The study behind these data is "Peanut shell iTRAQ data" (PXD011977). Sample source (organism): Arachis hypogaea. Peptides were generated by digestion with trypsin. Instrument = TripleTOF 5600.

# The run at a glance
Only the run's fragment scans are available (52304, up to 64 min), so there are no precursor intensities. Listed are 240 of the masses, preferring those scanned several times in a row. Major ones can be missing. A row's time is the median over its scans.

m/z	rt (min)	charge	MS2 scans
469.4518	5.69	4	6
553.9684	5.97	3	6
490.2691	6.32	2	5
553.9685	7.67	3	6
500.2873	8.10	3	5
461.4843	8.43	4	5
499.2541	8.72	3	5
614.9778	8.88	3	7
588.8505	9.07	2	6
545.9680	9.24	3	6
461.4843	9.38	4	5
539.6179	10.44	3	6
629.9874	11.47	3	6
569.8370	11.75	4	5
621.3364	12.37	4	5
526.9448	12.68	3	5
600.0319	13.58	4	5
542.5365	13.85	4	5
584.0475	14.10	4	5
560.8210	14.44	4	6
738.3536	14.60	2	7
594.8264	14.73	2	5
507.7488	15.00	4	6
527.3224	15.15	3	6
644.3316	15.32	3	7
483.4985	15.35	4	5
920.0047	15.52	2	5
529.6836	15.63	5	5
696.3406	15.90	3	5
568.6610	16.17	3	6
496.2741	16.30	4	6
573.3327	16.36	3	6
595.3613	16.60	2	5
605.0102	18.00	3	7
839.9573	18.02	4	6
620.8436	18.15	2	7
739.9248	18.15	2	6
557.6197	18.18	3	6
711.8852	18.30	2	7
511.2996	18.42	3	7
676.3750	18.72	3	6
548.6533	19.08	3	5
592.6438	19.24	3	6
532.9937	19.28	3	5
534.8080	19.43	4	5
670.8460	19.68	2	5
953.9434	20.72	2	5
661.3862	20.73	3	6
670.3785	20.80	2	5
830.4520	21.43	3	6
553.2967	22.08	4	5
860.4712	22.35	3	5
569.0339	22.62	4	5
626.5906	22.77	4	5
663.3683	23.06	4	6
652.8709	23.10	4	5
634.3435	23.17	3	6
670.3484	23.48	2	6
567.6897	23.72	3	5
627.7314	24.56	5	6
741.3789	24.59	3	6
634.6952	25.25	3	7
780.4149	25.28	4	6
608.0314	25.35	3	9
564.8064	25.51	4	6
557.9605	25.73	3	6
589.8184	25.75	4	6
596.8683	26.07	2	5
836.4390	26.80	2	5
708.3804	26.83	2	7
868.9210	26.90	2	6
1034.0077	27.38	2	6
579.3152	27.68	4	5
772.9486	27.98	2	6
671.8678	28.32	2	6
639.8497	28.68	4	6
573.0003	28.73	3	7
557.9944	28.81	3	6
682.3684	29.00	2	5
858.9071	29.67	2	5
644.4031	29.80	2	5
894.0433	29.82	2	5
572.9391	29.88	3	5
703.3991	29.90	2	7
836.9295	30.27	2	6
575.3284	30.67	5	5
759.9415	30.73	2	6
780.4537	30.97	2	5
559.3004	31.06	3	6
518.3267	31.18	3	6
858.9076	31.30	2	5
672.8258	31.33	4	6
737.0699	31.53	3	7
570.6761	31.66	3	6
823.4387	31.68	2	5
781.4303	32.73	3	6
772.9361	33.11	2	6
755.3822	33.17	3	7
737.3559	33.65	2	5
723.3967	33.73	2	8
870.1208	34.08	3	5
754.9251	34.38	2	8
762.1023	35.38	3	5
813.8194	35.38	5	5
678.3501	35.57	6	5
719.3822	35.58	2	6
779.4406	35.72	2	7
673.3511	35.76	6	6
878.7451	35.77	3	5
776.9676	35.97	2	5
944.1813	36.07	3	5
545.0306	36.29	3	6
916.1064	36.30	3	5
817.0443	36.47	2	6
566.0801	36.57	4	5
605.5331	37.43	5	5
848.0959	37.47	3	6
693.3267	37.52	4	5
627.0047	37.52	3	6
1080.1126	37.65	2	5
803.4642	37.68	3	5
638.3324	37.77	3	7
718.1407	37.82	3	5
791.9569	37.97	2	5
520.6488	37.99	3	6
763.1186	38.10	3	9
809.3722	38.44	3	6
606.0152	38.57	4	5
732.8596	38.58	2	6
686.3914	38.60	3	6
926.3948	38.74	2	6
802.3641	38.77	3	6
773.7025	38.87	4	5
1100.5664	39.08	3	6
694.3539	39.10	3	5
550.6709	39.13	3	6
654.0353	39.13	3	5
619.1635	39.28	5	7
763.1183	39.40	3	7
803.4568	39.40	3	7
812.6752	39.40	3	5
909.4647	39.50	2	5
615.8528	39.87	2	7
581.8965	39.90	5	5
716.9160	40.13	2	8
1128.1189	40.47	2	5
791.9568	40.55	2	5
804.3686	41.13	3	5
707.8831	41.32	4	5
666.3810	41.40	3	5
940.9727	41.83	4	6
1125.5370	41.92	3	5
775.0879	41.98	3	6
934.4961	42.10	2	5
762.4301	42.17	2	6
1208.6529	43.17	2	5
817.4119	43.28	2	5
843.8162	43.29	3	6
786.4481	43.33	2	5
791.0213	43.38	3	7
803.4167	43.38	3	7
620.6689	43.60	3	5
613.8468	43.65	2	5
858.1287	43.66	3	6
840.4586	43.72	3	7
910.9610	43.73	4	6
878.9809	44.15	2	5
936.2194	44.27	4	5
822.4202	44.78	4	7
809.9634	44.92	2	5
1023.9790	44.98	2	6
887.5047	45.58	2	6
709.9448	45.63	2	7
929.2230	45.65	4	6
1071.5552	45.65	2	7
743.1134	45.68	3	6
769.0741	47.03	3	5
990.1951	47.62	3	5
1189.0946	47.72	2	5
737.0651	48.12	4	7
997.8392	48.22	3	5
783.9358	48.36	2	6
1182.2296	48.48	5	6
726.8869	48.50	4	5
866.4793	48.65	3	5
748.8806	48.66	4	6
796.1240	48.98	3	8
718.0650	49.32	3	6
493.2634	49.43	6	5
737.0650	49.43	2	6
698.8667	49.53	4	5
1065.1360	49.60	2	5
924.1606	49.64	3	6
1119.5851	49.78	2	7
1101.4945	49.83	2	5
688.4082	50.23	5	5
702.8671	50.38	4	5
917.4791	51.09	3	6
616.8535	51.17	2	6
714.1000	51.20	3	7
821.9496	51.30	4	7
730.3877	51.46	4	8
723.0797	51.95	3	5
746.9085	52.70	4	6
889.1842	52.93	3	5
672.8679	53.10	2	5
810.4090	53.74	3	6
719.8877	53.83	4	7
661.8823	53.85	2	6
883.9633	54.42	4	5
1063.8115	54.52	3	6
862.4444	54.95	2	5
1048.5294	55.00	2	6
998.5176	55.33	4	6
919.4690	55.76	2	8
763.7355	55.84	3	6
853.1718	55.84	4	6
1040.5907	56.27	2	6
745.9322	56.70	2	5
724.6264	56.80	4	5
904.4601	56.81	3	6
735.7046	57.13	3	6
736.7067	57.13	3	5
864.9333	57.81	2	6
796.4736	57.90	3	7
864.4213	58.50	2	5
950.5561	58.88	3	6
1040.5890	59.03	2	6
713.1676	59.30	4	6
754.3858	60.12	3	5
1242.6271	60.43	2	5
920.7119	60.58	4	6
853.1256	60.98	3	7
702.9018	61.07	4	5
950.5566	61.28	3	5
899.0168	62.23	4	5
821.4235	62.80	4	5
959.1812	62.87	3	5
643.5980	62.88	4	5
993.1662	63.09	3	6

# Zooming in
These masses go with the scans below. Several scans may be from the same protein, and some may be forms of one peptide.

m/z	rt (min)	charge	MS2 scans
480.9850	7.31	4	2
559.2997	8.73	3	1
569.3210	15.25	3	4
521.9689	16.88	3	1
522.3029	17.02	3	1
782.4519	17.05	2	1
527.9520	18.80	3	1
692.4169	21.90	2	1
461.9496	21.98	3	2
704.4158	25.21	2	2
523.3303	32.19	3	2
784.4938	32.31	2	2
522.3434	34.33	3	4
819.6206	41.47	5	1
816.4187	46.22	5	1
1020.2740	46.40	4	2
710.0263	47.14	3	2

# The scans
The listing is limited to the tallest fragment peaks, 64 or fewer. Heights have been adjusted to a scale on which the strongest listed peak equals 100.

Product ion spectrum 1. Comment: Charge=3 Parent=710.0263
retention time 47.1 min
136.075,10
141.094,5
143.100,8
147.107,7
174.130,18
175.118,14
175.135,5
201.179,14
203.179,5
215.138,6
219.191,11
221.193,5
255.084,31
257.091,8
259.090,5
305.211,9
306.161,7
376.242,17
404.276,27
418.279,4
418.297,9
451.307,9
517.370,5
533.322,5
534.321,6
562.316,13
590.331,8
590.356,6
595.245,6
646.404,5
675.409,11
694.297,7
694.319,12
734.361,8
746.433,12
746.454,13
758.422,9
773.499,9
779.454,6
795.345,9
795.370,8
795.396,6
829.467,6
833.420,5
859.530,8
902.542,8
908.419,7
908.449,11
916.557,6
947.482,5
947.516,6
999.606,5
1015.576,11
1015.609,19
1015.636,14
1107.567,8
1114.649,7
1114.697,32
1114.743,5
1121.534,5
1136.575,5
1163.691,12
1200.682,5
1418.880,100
Explained peaks: 136.075 (imm(Y)), 175.118 (y1), 305.211 (tag ion), 418.297 (b1), 533.322 (b2), 590.356 (b3), 694.319 (y5), 758.422 (b5), 795.370 (y6), 829.467 (b6), 908.449 (y7), 1107.567 (b8), 1136.575 (y9)
Proposed peptide: [iTRAQ8plex]-IDGPAAYDILTNFEER - 90%

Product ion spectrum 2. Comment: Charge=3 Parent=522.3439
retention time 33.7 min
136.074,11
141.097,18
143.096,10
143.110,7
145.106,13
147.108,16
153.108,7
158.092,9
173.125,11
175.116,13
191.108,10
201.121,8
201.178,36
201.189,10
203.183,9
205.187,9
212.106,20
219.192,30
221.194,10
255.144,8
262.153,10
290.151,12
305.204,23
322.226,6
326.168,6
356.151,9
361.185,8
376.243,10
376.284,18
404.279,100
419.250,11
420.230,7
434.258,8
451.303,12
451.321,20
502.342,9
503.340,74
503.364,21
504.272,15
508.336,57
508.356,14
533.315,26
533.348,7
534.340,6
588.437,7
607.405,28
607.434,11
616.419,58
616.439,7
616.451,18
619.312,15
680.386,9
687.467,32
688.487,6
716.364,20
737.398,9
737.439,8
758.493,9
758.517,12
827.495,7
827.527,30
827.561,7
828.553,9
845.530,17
Explained peaks: 376.284 (a1), 404.279 (b1), 451.321 (y1), 503.340 (b2), 508.336 (y2), 588.437 (a3), 607.405 (y3), 616.439 (b3), 687.467 (b4), 758.517 (b5), 827.527 (b6-H2O), 845.530 (b6)
Proposed peptide: [iTRAQ8plex]-VVLAASIVGK[iTRAQ8plex] - 99%
Source protein: Coatomer subunit delta (Ahy_A09g041969, A0A445BEC7)

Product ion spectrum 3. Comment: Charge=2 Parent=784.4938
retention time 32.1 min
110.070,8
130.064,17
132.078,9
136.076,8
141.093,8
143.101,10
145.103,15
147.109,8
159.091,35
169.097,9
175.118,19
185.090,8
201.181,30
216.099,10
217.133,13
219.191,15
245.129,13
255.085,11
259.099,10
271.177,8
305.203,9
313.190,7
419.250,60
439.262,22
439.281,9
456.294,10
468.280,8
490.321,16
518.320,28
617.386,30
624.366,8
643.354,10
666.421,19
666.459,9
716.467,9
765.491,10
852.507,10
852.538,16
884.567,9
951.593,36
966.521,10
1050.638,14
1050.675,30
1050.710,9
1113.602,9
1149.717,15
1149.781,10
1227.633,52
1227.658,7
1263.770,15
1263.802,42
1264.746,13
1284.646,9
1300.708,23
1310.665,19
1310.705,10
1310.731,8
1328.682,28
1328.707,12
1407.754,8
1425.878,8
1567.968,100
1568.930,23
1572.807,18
Explained peaks: 175.118 (y1), 271.177 (y2-NH3), 419.250 (b1), 439.262 (y4-NH3), 456.294 (y4), 490.321 (a2), 518.320 (b2), 617.386 (b3), 666.421 (y6), 716.467 (b4), 765.491 (y7), 852.538 (y8), 884.567 (b6-H2O), 951.593 (y9), 1050.675 (y10), 1149.717 (y11), 1263.770 (b10-NH3), 1567.968 (parent)
Proposed peptide: [iTRAQ8plex]-NVVVSVPLPALR - 99%
Source protein: Coatomer subunit delta (Ahy_A09g041969, A0A445BEC7)

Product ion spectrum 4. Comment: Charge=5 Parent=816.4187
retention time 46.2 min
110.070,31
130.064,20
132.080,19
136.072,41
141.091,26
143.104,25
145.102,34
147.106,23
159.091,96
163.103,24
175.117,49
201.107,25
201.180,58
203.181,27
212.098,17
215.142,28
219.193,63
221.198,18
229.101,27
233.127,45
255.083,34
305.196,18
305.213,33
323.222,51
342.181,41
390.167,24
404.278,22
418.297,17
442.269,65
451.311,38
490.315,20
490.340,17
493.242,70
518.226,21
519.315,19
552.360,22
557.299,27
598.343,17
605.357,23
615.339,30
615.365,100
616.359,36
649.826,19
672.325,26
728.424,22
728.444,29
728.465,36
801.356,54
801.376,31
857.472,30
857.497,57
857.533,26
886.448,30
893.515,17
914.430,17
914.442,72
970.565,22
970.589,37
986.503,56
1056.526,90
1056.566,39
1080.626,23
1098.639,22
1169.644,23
Explained peaks: 110.070 (imm(H)), 159.091 (imm(W)), 175.117 (y1), 305.213 (tag ion), 342.181 (internal IPM), 390.167 (internal PYE), 442.269 (b1), 493.242 (b6^2), 518.226 (internal PYEQ), 557.299 (b2), 598.343 (y5-NH3), 605.357 (internal N[Deamidated]GK[iTRAQ8plex]), 615.365 (y5), 649.826 (b9^2), 672.325 (b3), 728.444 (y6), 801.376 (b4), 857.497 (y7), 914.442 (b5), 970.565 (y8), 1056.526 (b7), 1080.626 (y9-H2O), 1098.639 (y9)
Proposed peptide: [iTRAQ8plex]-HN[Deamidated]DELAALETWDN[Deamidated]GK[iTRAQ8plex]PYEQSAQIEIPMLVR - 60%; [iTRAQ8plex]-HN[Deamidated]DELAALETWDNGK[iTRAQ8plex]PYEQSAQIEIPMLVR isolated at M+1 - 25%
The extra dalton could be deamidation or an isotope peak.
Source protein: aldehyde dehydrogenase (NAD(+)) (Ahy_B03g062736, A0A444ZVP7)

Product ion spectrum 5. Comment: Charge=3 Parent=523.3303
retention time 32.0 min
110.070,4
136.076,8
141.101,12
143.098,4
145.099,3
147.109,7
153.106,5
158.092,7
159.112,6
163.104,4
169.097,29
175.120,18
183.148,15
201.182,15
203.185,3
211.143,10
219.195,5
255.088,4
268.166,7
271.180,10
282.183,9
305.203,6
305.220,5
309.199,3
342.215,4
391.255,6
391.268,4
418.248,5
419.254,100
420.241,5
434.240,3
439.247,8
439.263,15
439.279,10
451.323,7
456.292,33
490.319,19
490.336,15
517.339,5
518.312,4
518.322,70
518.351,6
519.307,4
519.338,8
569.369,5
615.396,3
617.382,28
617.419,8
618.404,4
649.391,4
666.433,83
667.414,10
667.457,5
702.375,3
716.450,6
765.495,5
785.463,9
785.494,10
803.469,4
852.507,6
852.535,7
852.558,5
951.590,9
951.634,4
The same neutral mass as scan 3, at another charge and at about the same time. Shared peaks include that scan's b3, b4, y1, y4, y6, y7, y8 and y9.
Explained peaks: 141.101 (internal PA-CO), 158.092 (y1-NH3), 169.097 (internal PA), 175.120 (y1), 183.148 (internal PL-CO), 211.143 (internal PL), 271.180 (y2-NH3), 342.215 (y3-NH3), 391.255 (a1), 418.248 (y8-NH3^2), 419.254 (b1), 439.263 (y4-NH3), 456.292 (y4), 490.336 (a2), 517.339 (parent-H2O^3), 518.322 (b2), 569.369 (y5), 617.382 (b3), 649.391 (y6-NH3), 666.433 (y6), 716.450 (b4), 765.495 (y7), 785.494 (b5-H2O), 852.535 (y8), 951.590 (y9)
Proposed peptide: [iTRAQ8plex]-NVVVSVPLPALR - 99%
Source protein: Coatomer subunit delta (Ahy_A09g041969, A0A445BEC7)

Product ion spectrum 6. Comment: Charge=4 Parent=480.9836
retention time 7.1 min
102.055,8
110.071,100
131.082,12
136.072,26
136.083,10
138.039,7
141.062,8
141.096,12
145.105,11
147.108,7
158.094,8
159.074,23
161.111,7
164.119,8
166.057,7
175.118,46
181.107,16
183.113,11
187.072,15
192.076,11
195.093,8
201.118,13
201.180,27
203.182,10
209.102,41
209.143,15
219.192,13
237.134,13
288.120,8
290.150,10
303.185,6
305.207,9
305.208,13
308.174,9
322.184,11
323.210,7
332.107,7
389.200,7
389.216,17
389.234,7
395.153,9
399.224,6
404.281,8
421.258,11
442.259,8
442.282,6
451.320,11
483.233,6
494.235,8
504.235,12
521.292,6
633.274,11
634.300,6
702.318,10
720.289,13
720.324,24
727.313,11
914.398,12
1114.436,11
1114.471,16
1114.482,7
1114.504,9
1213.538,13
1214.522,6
Explained peaks: 102.055 (imm(E)), 110.071 (imm(H)), 131.082 (a2), 158.094 (y1-NH3), 159.074 (b2), 175.118 (y1), 288.120 (b3), 290.150 (y2), 322.184 (internal IAH), 332.107 (internal SED), 389.216 (y3), 399.224 (internal GEVI), 504.235 (y4), 633.274 (y5), 702.318 (y6-H2O), 720.324 (y6), 914.398 (y8), 1114.471 (y10), 1213.538 (y11)
Proposed peptide: TGEVIAHVAEGHSEDVDR - 99%
Source protein: aldehyde dehydrogenase (NAD(+)) (Ahy_B03g062736, A0A444ZVP7)

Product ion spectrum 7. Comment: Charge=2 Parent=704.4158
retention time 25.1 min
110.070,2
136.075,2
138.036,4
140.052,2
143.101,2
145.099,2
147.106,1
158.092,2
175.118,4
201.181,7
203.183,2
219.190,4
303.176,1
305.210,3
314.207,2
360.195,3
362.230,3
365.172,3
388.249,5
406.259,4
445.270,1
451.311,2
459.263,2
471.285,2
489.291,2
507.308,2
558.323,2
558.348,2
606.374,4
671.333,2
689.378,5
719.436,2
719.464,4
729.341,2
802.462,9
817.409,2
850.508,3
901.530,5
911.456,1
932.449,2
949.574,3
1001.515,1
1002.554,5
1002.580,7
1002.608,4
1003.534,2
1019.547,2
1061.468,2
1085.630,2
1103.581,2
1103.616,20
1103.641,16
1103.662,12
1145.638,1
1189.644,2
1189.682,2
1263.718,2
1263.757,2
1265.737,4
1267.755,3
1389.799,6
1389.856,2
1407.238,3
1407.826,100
Explained peaks: 158.092 (y1-NH3), 175.118 (y1), 303.176 (y3), 305.210 (tag ion), 360.195 (y4), 406.259 (b1), 459.263 (y5), 489.291 (b2-H2O), 507.308 (b2), 606.374 (b3), 689.378 (y7), 719.464 (b4), 802.462 (y8), 850.508 (b5), 901.530 (y9), 949.574 (b6), 1002.580 (y10), 1407.826 (parent)
Proposed peptide: [iTRAQ8plex]-TTVLMVVGAGR - 99%
Source protein: Protein arginine N-methyltransferase (Ahy_B08g089626, A0A444XYC2)

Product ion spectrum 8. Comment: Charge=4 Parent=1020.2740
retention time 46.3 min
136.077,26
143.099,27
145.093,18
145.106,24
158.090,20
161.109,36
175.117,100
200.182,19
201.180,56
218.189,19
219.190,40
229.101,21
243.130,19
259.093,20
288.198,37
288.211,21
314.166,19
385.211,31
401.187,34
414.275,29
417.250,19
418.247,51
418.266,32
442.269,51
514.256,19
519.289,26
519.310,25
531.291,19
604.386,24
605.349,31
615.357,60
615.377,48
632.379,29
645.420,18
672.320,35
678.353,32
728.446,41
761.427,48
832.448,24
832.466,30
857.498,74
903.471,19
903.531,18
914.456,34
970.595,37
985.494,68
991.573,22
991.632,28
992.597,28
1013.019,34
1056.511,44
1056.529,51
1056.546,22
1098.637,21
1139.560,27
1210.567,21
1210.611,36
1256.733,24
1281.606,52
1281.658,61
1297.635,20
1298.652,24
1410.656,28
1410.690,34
Explained peaks: 136.077 (imm(Y)), 158.090 (y1-NH3), 175.117 (y1), 385.211 (internal ELAA), 401.187 (b4^2), 414.275 (a1), 442.269 (b1), 615.357 (y5), 672.320 (b3), 728.446 (y6), 857.498 (y7), 914.456 (b5), 970.595 (y8), 985.494 (b6), 1056.529 (b7), 1098.637 (y9), 1281.606 (b9-NH3), 1298.652 (b9)
Proposed peptide: [iTRAQ8plex]-HN[Deamidated]DELAALETWDNGK[iTRAQ8plex]PYEQSAQIEIPMLVR isolated at M+1 - 45%; [iTRAQ8plex]-HN[Deamidated]DELAALETWDN[Deamidated]GK[iTRAQ8plex]PYEQSAQIEIPMLVR - 40%
The extra dalton could be deamidation or an isotope peak.
Source protein: aldehyde dehydrogenase (NAD(+)) (Ahy_B03g062736, A0A444ZVP7)

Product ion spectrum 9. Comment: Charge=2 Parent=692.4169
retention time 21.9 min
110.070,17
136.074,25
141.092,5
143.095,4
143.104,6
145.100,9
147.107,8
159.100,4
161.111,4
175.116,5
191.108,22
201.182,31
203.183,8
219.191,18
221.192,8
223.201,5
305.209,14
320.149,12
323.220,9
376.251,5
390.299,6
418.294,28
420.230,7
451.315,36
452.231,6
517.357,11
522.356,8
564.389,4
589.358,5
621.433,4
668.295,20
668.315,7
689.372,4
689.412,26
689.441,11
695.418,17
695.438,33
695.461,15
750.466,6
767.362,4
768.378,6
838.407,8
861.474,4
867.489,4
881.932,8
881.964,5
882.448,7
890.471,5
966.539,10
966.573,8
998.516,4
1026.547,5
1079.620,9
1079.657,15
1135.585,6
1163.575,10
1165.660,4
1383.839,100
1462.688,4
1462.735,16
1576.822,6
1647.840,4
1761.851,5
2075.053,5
Explained peaks: 390.299 (a1), 418.294 (b1), 451.315 (y1), 517.357 (b2), 689.412 (b4), 695.438 (y3), 867.489 (y5), 966.573 (y6), 1383.839 (parent)
Proposed peptide: [iTRAQ8plex]-IVGDPFK[iTRAQ8plex] - 85%
Source protein: aldehyde dehydrogenase (NAD(+)) (Ahy_B03g062736, A0A444ZVP7)
Likely interfering peptide: [iTRAQ8plex]-DLQNNHHVAEIADYAVSEYNR, charge 4, m/z 691.34; its peaks: 668.295 (y5), 767.362 (y6), 838.407 (y7), 1462.735 (b10)

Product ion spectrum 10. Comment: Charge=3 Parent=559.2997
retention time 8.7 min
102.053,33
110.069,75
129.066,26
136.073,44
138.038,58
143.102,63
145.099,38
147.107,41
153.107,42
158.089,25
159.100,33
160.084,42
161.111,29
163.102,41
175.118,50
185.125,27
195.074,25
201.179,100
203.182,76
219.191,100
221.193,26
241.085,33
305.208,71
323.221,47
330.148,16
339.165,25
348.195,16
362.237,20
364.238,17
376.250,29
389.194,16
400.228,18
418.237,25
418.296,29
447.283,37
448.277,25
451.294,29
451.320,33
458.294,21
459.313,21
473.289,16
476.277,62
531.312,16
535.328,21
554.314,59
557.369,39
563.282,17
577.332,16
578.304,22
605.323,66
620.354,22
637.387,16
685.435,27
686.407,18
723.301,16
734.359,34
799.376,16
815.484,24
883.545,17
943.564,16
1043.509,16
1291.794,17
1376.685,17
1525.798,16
Explained peaks: 175.118 (y1), 362.237 (b1), 448.277 (a2), 476.277 (b2), 557.369 (y5), 577.332 (a3), 605.323 (b3), 685.435 (y6), 734.359 (b4)
Proposed peptide: [iTRAQ8plex]-GNEEQEQVVIAR - 99%
Source protein: DRBM domain-containing protein (Ahy_A06g027461, A0A445CNR2)

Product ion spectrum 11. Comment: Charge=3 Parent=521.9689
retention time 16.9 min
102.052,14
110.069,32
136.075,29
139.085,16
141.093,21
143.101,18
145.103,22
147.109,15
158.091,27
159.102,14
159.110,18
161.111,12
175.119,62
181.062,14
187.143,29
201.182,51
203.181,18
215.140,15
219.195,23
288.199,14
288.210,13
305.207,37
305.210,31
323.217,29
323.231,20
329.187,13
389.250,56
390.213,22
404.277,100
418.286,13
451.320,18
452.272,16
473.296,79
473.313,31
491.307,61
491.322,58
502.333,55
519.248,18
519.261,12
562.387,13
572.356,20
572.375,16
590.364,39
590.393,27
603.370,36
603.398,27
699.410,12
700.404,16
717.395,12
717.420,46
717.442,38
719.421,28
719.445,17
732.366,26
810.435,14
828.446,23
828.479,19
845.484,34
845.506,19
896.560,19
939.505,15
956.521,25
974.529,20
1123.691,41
Explained peaks: 158.091 (y1-NH3), 175.119 (y1), 187.143 (internal TL-CO), 215.140 (internal TL), 288.199 (y2), 305.210 (tag ion), 389.250 (y3), 404.277 (b1), 473.296 (b2-H2O), 491.307 (b2), 502.333 (y4), 562.387 (a3), 572.375 (b3-H2O), 590.393 (b3), 699.410 (y6-H2O), 700.404 (y6-NH3), 717.420 (y6), 719.421 (b4), 828.446 (y7-NH3), 845.484 (y7), 956.521 (y8-H2O), 974.529 (y8)
Proposed peptide: [iTRAQ8plex]-VSVEQNTLTIR - 99%
Source protein: SHSP domain-containing protein (Ahy_A03g016068, A0A445E271)

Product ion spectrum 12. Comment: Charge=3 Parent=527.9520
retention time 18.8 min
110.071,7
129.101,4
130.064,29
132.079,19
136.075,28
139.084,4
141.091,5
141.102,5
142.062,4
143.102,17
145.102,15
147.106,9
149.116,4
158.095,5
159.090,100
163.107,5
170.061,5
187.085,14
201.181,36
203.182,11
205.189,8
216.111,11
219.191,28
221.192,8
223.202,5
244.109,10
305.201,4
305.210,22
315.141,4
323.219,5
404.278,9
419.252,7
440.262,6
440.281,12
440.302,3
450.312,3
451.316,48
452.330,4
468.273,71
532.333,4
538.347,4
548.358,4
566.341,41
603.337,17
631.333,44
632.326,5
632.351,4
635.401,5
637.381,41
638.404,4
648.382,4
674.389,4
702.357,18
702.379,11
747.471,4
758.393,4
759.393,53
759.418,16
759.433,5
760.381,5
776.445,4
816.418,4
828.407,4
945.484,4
Explained peaks: 136.075 (imm(Y)), 159.090 (imm(W)), 216.111 (internal GW-CO), 244.109 (internal GW), 305.210 (tag ion), 315.141 (internal AGW), 440.281 (a1), 451.316 (y1), 468.273 (b1), 566.341 (y2), 603.337 (a2), 631.333 (b2), 637.381 (y3), 702.379 (b3), 759.393 (b4), 945.484 (b5)
Proposed peptide: [iTRAQ8plex]-YYAGWADK[iTRAQ8plex] - 99%
Source protein: aldehyde dehydrogenase (NAD(+)) (Ahy_B03g062736, A0A444ZVP7)

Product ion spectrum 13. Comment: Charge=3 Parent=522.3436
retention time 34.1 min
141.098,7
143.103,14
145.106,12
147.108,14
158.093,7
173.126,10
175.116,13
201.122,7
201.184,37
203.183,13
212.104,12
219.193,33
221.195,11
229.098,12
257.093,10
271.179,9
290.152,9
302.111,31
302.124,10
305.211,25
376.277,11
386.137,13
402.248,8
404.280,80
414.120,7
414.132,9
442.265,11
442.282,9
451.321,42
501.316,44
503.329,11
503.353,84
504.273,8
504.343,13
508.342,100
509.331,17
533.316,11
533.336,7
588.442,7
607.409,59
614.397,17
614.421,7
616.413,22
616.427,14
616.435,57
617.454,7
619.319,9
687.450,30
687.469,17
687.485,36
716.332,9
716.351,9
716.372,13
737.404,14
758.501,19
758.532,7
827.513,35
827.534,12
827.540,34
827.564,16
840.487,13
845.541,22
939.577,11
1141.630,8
Same precursor as scan 2 and at about the same time. Recurring here: that scan's b2, b3, b4, b5, b6, y1, y2 and y3.
Explained peaks: 305.211 (tag ion), 404.280 (b1), 451.321 (y1), 503.353 (b2), 508.342 (y2), 588.442 (a3), 607.409 (y3), 616.435 (b3), 687.469 (b4), 758.501 (b5), 827.534 (b6-H2O), 845.541 (b6)
Proposed peptide: [iTRAQ8plex]-VVLAASIVGK[iTRAQ8plex] - 99%
Source protein: Coatomer subunit delta (Ahy_A09g041969, A0A445BEC7)

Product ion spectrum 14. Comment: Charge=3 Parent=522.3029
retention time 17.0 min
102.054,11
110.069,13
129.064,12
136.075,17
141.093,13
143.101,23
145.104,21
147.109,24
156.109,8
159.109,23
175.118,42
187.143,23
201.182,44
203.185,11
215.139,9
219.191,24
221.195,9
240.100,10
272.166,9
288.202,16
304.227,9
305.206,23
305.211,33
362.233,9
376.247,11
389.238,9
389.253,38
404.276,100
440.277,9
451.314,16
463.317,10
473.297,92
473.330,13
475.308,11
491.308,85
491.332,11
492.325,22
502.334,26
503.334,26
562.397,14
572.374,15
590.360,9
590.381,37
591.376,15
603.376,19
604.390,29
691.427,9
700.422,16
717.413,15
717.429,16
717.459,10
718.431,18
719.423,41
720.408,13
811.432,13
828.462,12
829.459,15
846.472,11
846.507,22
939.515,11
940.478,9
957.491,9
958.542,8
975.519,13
Explained peaks: 102.054 (imm(E)), 175.118 (y1), 187.143 (internal TL-CO), 215.139 (internal TL), 288.202 (y2), 305.211 (tag ion), 389.253 (y3), 404.276 (b1), 463.317 (a2), 473.297 (b2-H2O), 491.308 (b2), 502.334 (y4), 503.334 (y4 M+1), 562.397 (a3), 572.374 (b3-H2O), 590.381 (b3), 603.376 (y5), 691.427 (a4), 717.429 (y6), 718.431 (y6 M+1), 719.423 (b4), 828.462 (y7-NH3), 829.459 (b5-H2O), 957.491 (y8-NH3)
Proposed peptide: [iTRAQ8plex]-VSVEQNTLTIR isolated at M+1 - 85%; [iTRAQ8plex]-VSVEQ[Deamidated]NTLTIR - 10%
The extra dalton could be deamidation or an isotope peak.
Source protein: SHSP domain-containing protein (Ahy_A03g016068, A0A445E271)

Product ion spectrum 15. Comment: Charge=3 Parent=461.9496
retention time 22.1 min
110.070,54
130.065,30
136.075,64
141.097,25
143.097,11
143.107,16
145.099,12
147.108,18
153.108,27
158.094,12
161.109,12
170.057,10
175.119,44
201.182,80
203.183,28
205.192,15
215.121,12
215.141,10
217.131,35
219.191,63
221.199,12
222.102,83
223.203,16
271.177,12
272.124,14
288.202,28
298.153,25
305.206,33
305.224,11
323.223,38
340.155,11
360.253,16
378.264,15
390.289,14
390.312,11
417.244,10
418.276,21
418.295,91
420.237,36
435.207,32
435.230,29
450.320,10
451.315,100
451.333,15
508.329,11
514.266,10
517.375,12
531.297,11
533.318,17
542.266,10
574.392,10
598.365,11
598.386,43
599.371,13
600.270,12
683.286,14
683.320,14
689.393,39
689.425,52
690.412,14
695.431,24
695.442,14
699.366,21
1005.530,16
Same neutral mass as scan 9, at another charge and at about the same time. Recurring here: that scan's b1, b4, y1 and y3.
Explained peaks: 418.295 (b1), 451.315 (y1), 574.392 (b3), 598.386 (y2), 689.425 (b4), 695.442 (y3)
Proposed peptide: [iTRAQ8plex]-IVGDPFK[iTRAQ8plex] - 98%
Source protein: aldehyde dehydrogenase (NAD(+)) (Ahy_B03g062736, A0A444ZVP7)

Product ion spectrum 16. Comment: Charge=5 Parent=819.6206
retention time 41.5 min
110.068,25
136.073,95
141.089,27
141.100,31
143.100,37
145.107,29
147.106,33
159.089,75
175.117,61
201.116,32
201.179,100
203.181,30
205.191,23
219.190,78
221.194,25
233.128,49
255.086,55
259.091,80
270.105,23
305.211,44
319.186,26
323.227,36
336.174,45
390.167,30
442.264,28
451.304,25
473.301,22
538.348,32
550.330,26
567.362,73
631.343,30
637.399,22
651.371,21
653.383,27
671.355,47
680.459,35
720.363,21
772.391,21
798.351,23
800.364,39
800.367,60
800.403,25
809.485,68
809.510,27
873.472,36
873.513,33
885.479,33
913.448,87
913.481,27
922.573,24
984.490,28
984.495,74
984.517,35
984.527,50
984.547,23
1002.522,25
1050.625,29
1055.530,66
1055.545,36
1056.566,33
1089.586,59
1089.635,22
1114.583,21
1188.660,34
Explained peaks: 110.068 (imm(H)), 136.073 (imm(Y)), 159.089 (imm(W)), 175.117 (y1), 305.211 (tag ion), 336.174 (b3^2), 442.264 (b1), 567.362 (y5-CH4SO), 671.355 (b3), 800.367 (b4), 809.485 (y7-CH4SO), 873.472 (y7), 913.481 (b5), 922.573 (y8-CH4SO), 984.495 (b6), 1050.625 (y9-CH4SO), 1055.545 (b7)
Proposed peptide: [iTRAQ8plex]-HNDELAALETWDN[Deamidated]GK[iTRAQ8plex]PYEQSAQIEIPM[Oxidation]LVR isolated at M+1 - 40%; [iTRAQ8plex]-HNDELAALETWDNGK[iTRAQ8plex]PYEQSAQIEIPM[Oxidation]LVR isolated at M+2 - 10%
The extra dalton could be deamidation or an isotope peak.
Source protein: aldehyde dehydrogenase (NAD(+)) (Ahy_B03g062736, A0A444ZVP7), if the peptide is right

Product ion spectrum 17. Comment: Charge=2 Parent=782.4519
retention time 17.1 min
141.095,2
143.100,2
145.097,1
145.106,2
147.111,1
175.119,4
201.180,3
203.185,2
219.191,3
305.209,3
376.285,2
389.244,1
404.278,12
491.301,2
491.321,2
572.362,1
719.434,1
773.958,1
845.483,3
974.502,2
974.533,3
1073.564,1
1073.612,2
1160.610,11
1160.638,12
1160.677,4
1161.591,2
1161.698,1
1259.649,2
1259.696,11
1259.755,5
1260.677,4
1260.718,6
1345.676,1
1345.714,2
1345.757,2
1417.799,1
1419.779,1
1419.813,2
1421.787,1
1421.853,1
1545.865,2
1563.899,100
The same neutral mass as scan 11, in a different charge state and at about the same time. The peaks in common include scan 11's b1, b4, y1, y3, y7 and y8.
Explained peaks: 175.119 (y1), 376.285 (a1), 389.244 (y3), 404.278 (b1), 491.321 (b2), 572.362 (b3-H2O), 719.434 (b4), 773.958 (parent-NH3^2), 845.483 (y7), 974.533 (y8), 1073.612 (y9), 1160.638 (y10), 1259.696 (b9-NH3)
Proposed peptide: [iTRAQ8plex]-VSVEQNTLTIR - 99%
Source protein: SHSP domain-containing protein (Ahy_A03g016068, A0A445E271)

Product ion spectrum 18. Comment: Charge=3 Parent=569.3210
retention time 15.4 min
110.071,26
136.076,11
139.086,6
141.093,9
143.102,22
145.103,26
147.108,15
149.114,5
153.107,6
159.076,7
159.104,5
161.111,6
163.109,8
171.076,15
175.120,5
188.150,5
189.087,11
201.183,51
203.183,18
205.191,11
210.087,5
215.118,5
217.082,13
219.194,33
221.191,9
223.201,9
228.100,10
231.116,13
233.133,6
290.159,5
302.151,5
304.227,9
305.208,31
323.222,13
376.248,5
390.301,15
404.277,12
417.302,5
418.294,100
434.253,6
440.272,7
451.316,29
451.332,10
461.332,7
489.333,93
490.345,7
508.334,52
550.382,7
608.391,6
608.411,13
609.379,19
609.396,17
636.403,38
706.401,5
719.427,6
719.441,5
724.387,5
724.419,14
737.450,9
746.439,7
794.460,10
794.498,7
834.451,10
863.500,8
Explained peaks: 159.076 (internal TG), 171.076 (internal ST-H2O), 189.087 (internal ST), 217.082 (internal TD), 390.301 (a1), 418.294 (b1), 451.316 (y1), 461.332 (a2), 489.333 (b2), 508.334 (y2), 608.411 (a3), 609.379 (y3), 636.403 (b3), 706.401 (y4-H2O), 719.441 (b4-H2O), 724.419 (y4), 737.450 (b4), 794.460 (b5), 863.500 (b6-H2O)
Proposed peptide: [iTRAQ8plex]-LAFTGSTDTGK[iTRAQ8plex] - 99%
Source protein: aldehyde dehydrogenase (NAD(+)) (Ahy_B03g062736, A0A444ZVP7)

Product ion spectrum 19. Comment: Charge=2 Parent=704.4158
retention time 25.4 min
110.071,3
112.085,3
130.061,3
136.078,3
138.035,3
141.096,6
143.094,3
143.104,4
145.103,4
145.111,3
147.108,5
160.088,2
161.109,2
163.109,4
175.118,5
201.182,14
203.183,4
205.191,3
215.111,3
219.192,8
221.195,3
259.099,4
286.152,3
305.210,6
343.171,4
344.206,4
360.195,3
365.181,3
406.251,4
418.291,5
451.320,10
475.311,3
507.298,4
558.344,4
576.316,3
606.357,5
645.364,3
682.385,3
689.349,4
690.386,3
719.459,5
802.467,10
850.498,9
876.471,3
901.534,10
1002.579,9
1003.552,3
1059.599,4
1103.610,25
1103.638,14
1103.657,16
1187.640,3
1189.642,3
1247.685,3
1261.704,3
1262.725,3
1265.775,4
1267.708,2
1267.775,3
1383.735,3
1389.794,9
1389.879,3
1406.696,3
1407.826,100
The same precursor as scan 7 and at about the same time. Recurring here: scan 7's b2, b4, b5, y1, y4, y8, y9 and y10.
Explained peaks: 112.085 (imm(R-NH3)), 175.118 (y1), 215.111 (y2-NH3), 286.152 (y3-NH3), 305.210 (tag ion), 343.171 (y4-NH3), 360.195 (y4), 507.298 (b2), 558.344 (y6), 719.459 (b4), 802.467 (y8), 850.498 (b5), 901.534 (y9), 1002.579 (y10), 1407.826 (parent)
Proposed peptide: [iTRAQ8plex]-TTVLMVVGAGR - 99%
Source protein: Protein arginine N-methyltransferase (Ahy_B08g089626, A0A444XYC2)

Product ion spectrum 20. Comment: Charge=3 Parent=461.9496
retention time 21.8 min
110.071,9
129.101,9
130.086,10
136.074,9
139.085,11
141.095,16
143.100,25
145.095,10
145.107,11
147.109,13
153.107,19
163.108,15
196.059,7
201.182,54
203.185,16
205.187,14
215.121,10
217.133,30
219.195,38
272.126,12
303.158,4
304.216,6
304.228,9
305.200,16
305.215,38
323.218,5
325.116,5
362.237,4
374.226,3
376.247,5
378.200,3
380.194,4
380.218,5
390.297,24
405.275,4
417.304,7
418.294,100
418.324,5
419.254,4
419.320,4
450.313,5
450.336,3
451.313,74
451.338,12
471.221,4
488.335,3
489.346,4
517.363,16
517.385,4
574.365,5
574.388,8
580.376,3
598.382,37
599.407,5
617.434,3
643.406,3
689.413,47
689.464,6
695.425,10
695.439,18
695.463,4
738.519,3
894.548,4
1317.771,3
Same precursor as scan 15 and at about the same time. Recurring here: that scan's b1, b3, b4, y1, y2 and y3.
Explained peaks: 390.297 (a1), 418.294 (b1), 451.313 (y1), 517.363 (b2), 574.388 (b3), 580.376 (y2-H2O), 598.382 (y2), 689.413 (b4), 695.439 (y3)
Proposed peptide: [iTRAQ8plex]-IVGDPFK[iTRAQ8plex] - 99%
Source protein: aldehyde dehydrogenase (NAD(+)) (Ahy_B03g062736, A0A444ZVP7)

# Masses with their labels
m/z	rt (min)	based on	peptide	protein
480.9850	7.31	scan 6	TGEVIAHVAEGHSEDVDR	aldehyde dehydrogenase (NAD(+)) (A0A444ZVP7)
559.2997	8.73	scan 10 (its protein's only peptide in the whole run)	[iTRAQ8plex]-GNEEQEQVVIAR	DRBM domain-containing protein (A0A445CNR2) (rests on one peptide)
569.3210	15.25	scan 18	[iTRAQ8plex]-LAFTGSTDTGK[iTRAQ8plex]	aldehyde dehydrogenase (NAD(+)) (A0A444ZVP7)
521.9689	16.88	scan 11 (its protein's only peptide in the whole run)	[iTRAQ8plex]-VSVEQNTLTIR	SHSP domain-containing protein (A0A445E271) (rests on one peptide)
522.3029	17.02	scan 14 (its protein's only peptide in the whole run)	[iTRAQ8plex]-VSVEQNTLTIR isolated at M+1	SHSP domain-containing protein (A0A445E271) (rests on one peptide)
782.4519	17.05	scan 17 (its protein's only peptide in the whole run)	[iTRAQ8plex]-VSVEQNTLTIR	SHSP domain-containing protein (A0A445E271) (rests on one peptide)
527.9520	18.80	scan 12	[iTRAQ8plex]-YYAGWADK[iTRAQ8plex]	aldehyde dehydrogenase (NAD(+)) (A0A444ZVP7)
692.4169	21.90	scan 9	[iTRAQ8plex]-IVGDPFK[iTRAQ8plex]	aldehyde dehydrogenase (NAD(+)) (A0A444ZVP7)
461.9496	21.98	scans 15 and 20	[iTRAQ8plex]-IVGDPFK[iTRAQ8plex]	aldehyde dehydrogenase (NAD(+)) (A0A444ZVP7)
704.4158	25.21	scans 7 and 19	[iTRAQ8plex]-TTVLMVVGAGR	Protein arginine N-methyltransferase (A0A444XYC2)
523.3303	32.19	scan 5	[iTRAQ8plex]-NVVVSVPLPALR	Coatomer subunit delta (A0A445BEC7)
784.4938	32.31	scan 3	[iTRAQ8plex]-NVVVSVPLPALR	Coatomer subunit delta (A0A445BEC7)
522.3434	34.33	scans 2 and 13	[iTRAQ8plex]-VVLAASIVGK[iTRAQ8plex]	Coatomer subunit delta (A0A445BEC7)
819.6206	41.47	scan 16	[iTRAQ8plex]-HNDELAALETWDN[Deamidated]GK[iTRAQ8plex]PYEQSAQIEIPM[Oxidation]LVR isolated at M+1 (only a guess)	aldehyde dehydrogenase (NAD(+)) (A0A444ZVP7), if the peptide is right
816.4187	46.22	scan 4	[iTRAQ8plex]-HN[Deamidated]DELAALETWDN[Deamidated]GK[iTRAQ8plex]PYEQSAQIEIPMLVR (uncertain)	aldehyde dehydrogenase (NAD(+)) (A0A444ZVP7)
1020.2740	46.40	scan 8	[iTRAQ8plex]-HN[Deamidated]DELAALETWDNGK[iTRAQ8plex]PYEQSAQIEIPMLVR isolated at M+1 (uncertain)	aldehyde dehydrogenase (NAD(+)) (A0A444ZVP7)
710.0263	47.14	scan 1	[iTRAQ8plex]-IDGPAAYDILTNFEER	-

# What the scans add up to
- Scans 2, 3, 5 and 13: 2 peptides of Coatomer subunit delta (Ahy_A09g041969, A0A445BEC7). These scans cover residues 2-11 and 423-434 of its 529 residues.
- Scans 4, 6, 8, 9, 12, 15, 18 and 20: 5 peptides of aldehyde dehydrogenase (NAD(+)) (Ahy_B03g062736, A0A444ZVP7). These scans cover residues 108-125, 161-190, 194-201, 304-314 and 393-399 of its 564 residues. Scan 16 may belong here too.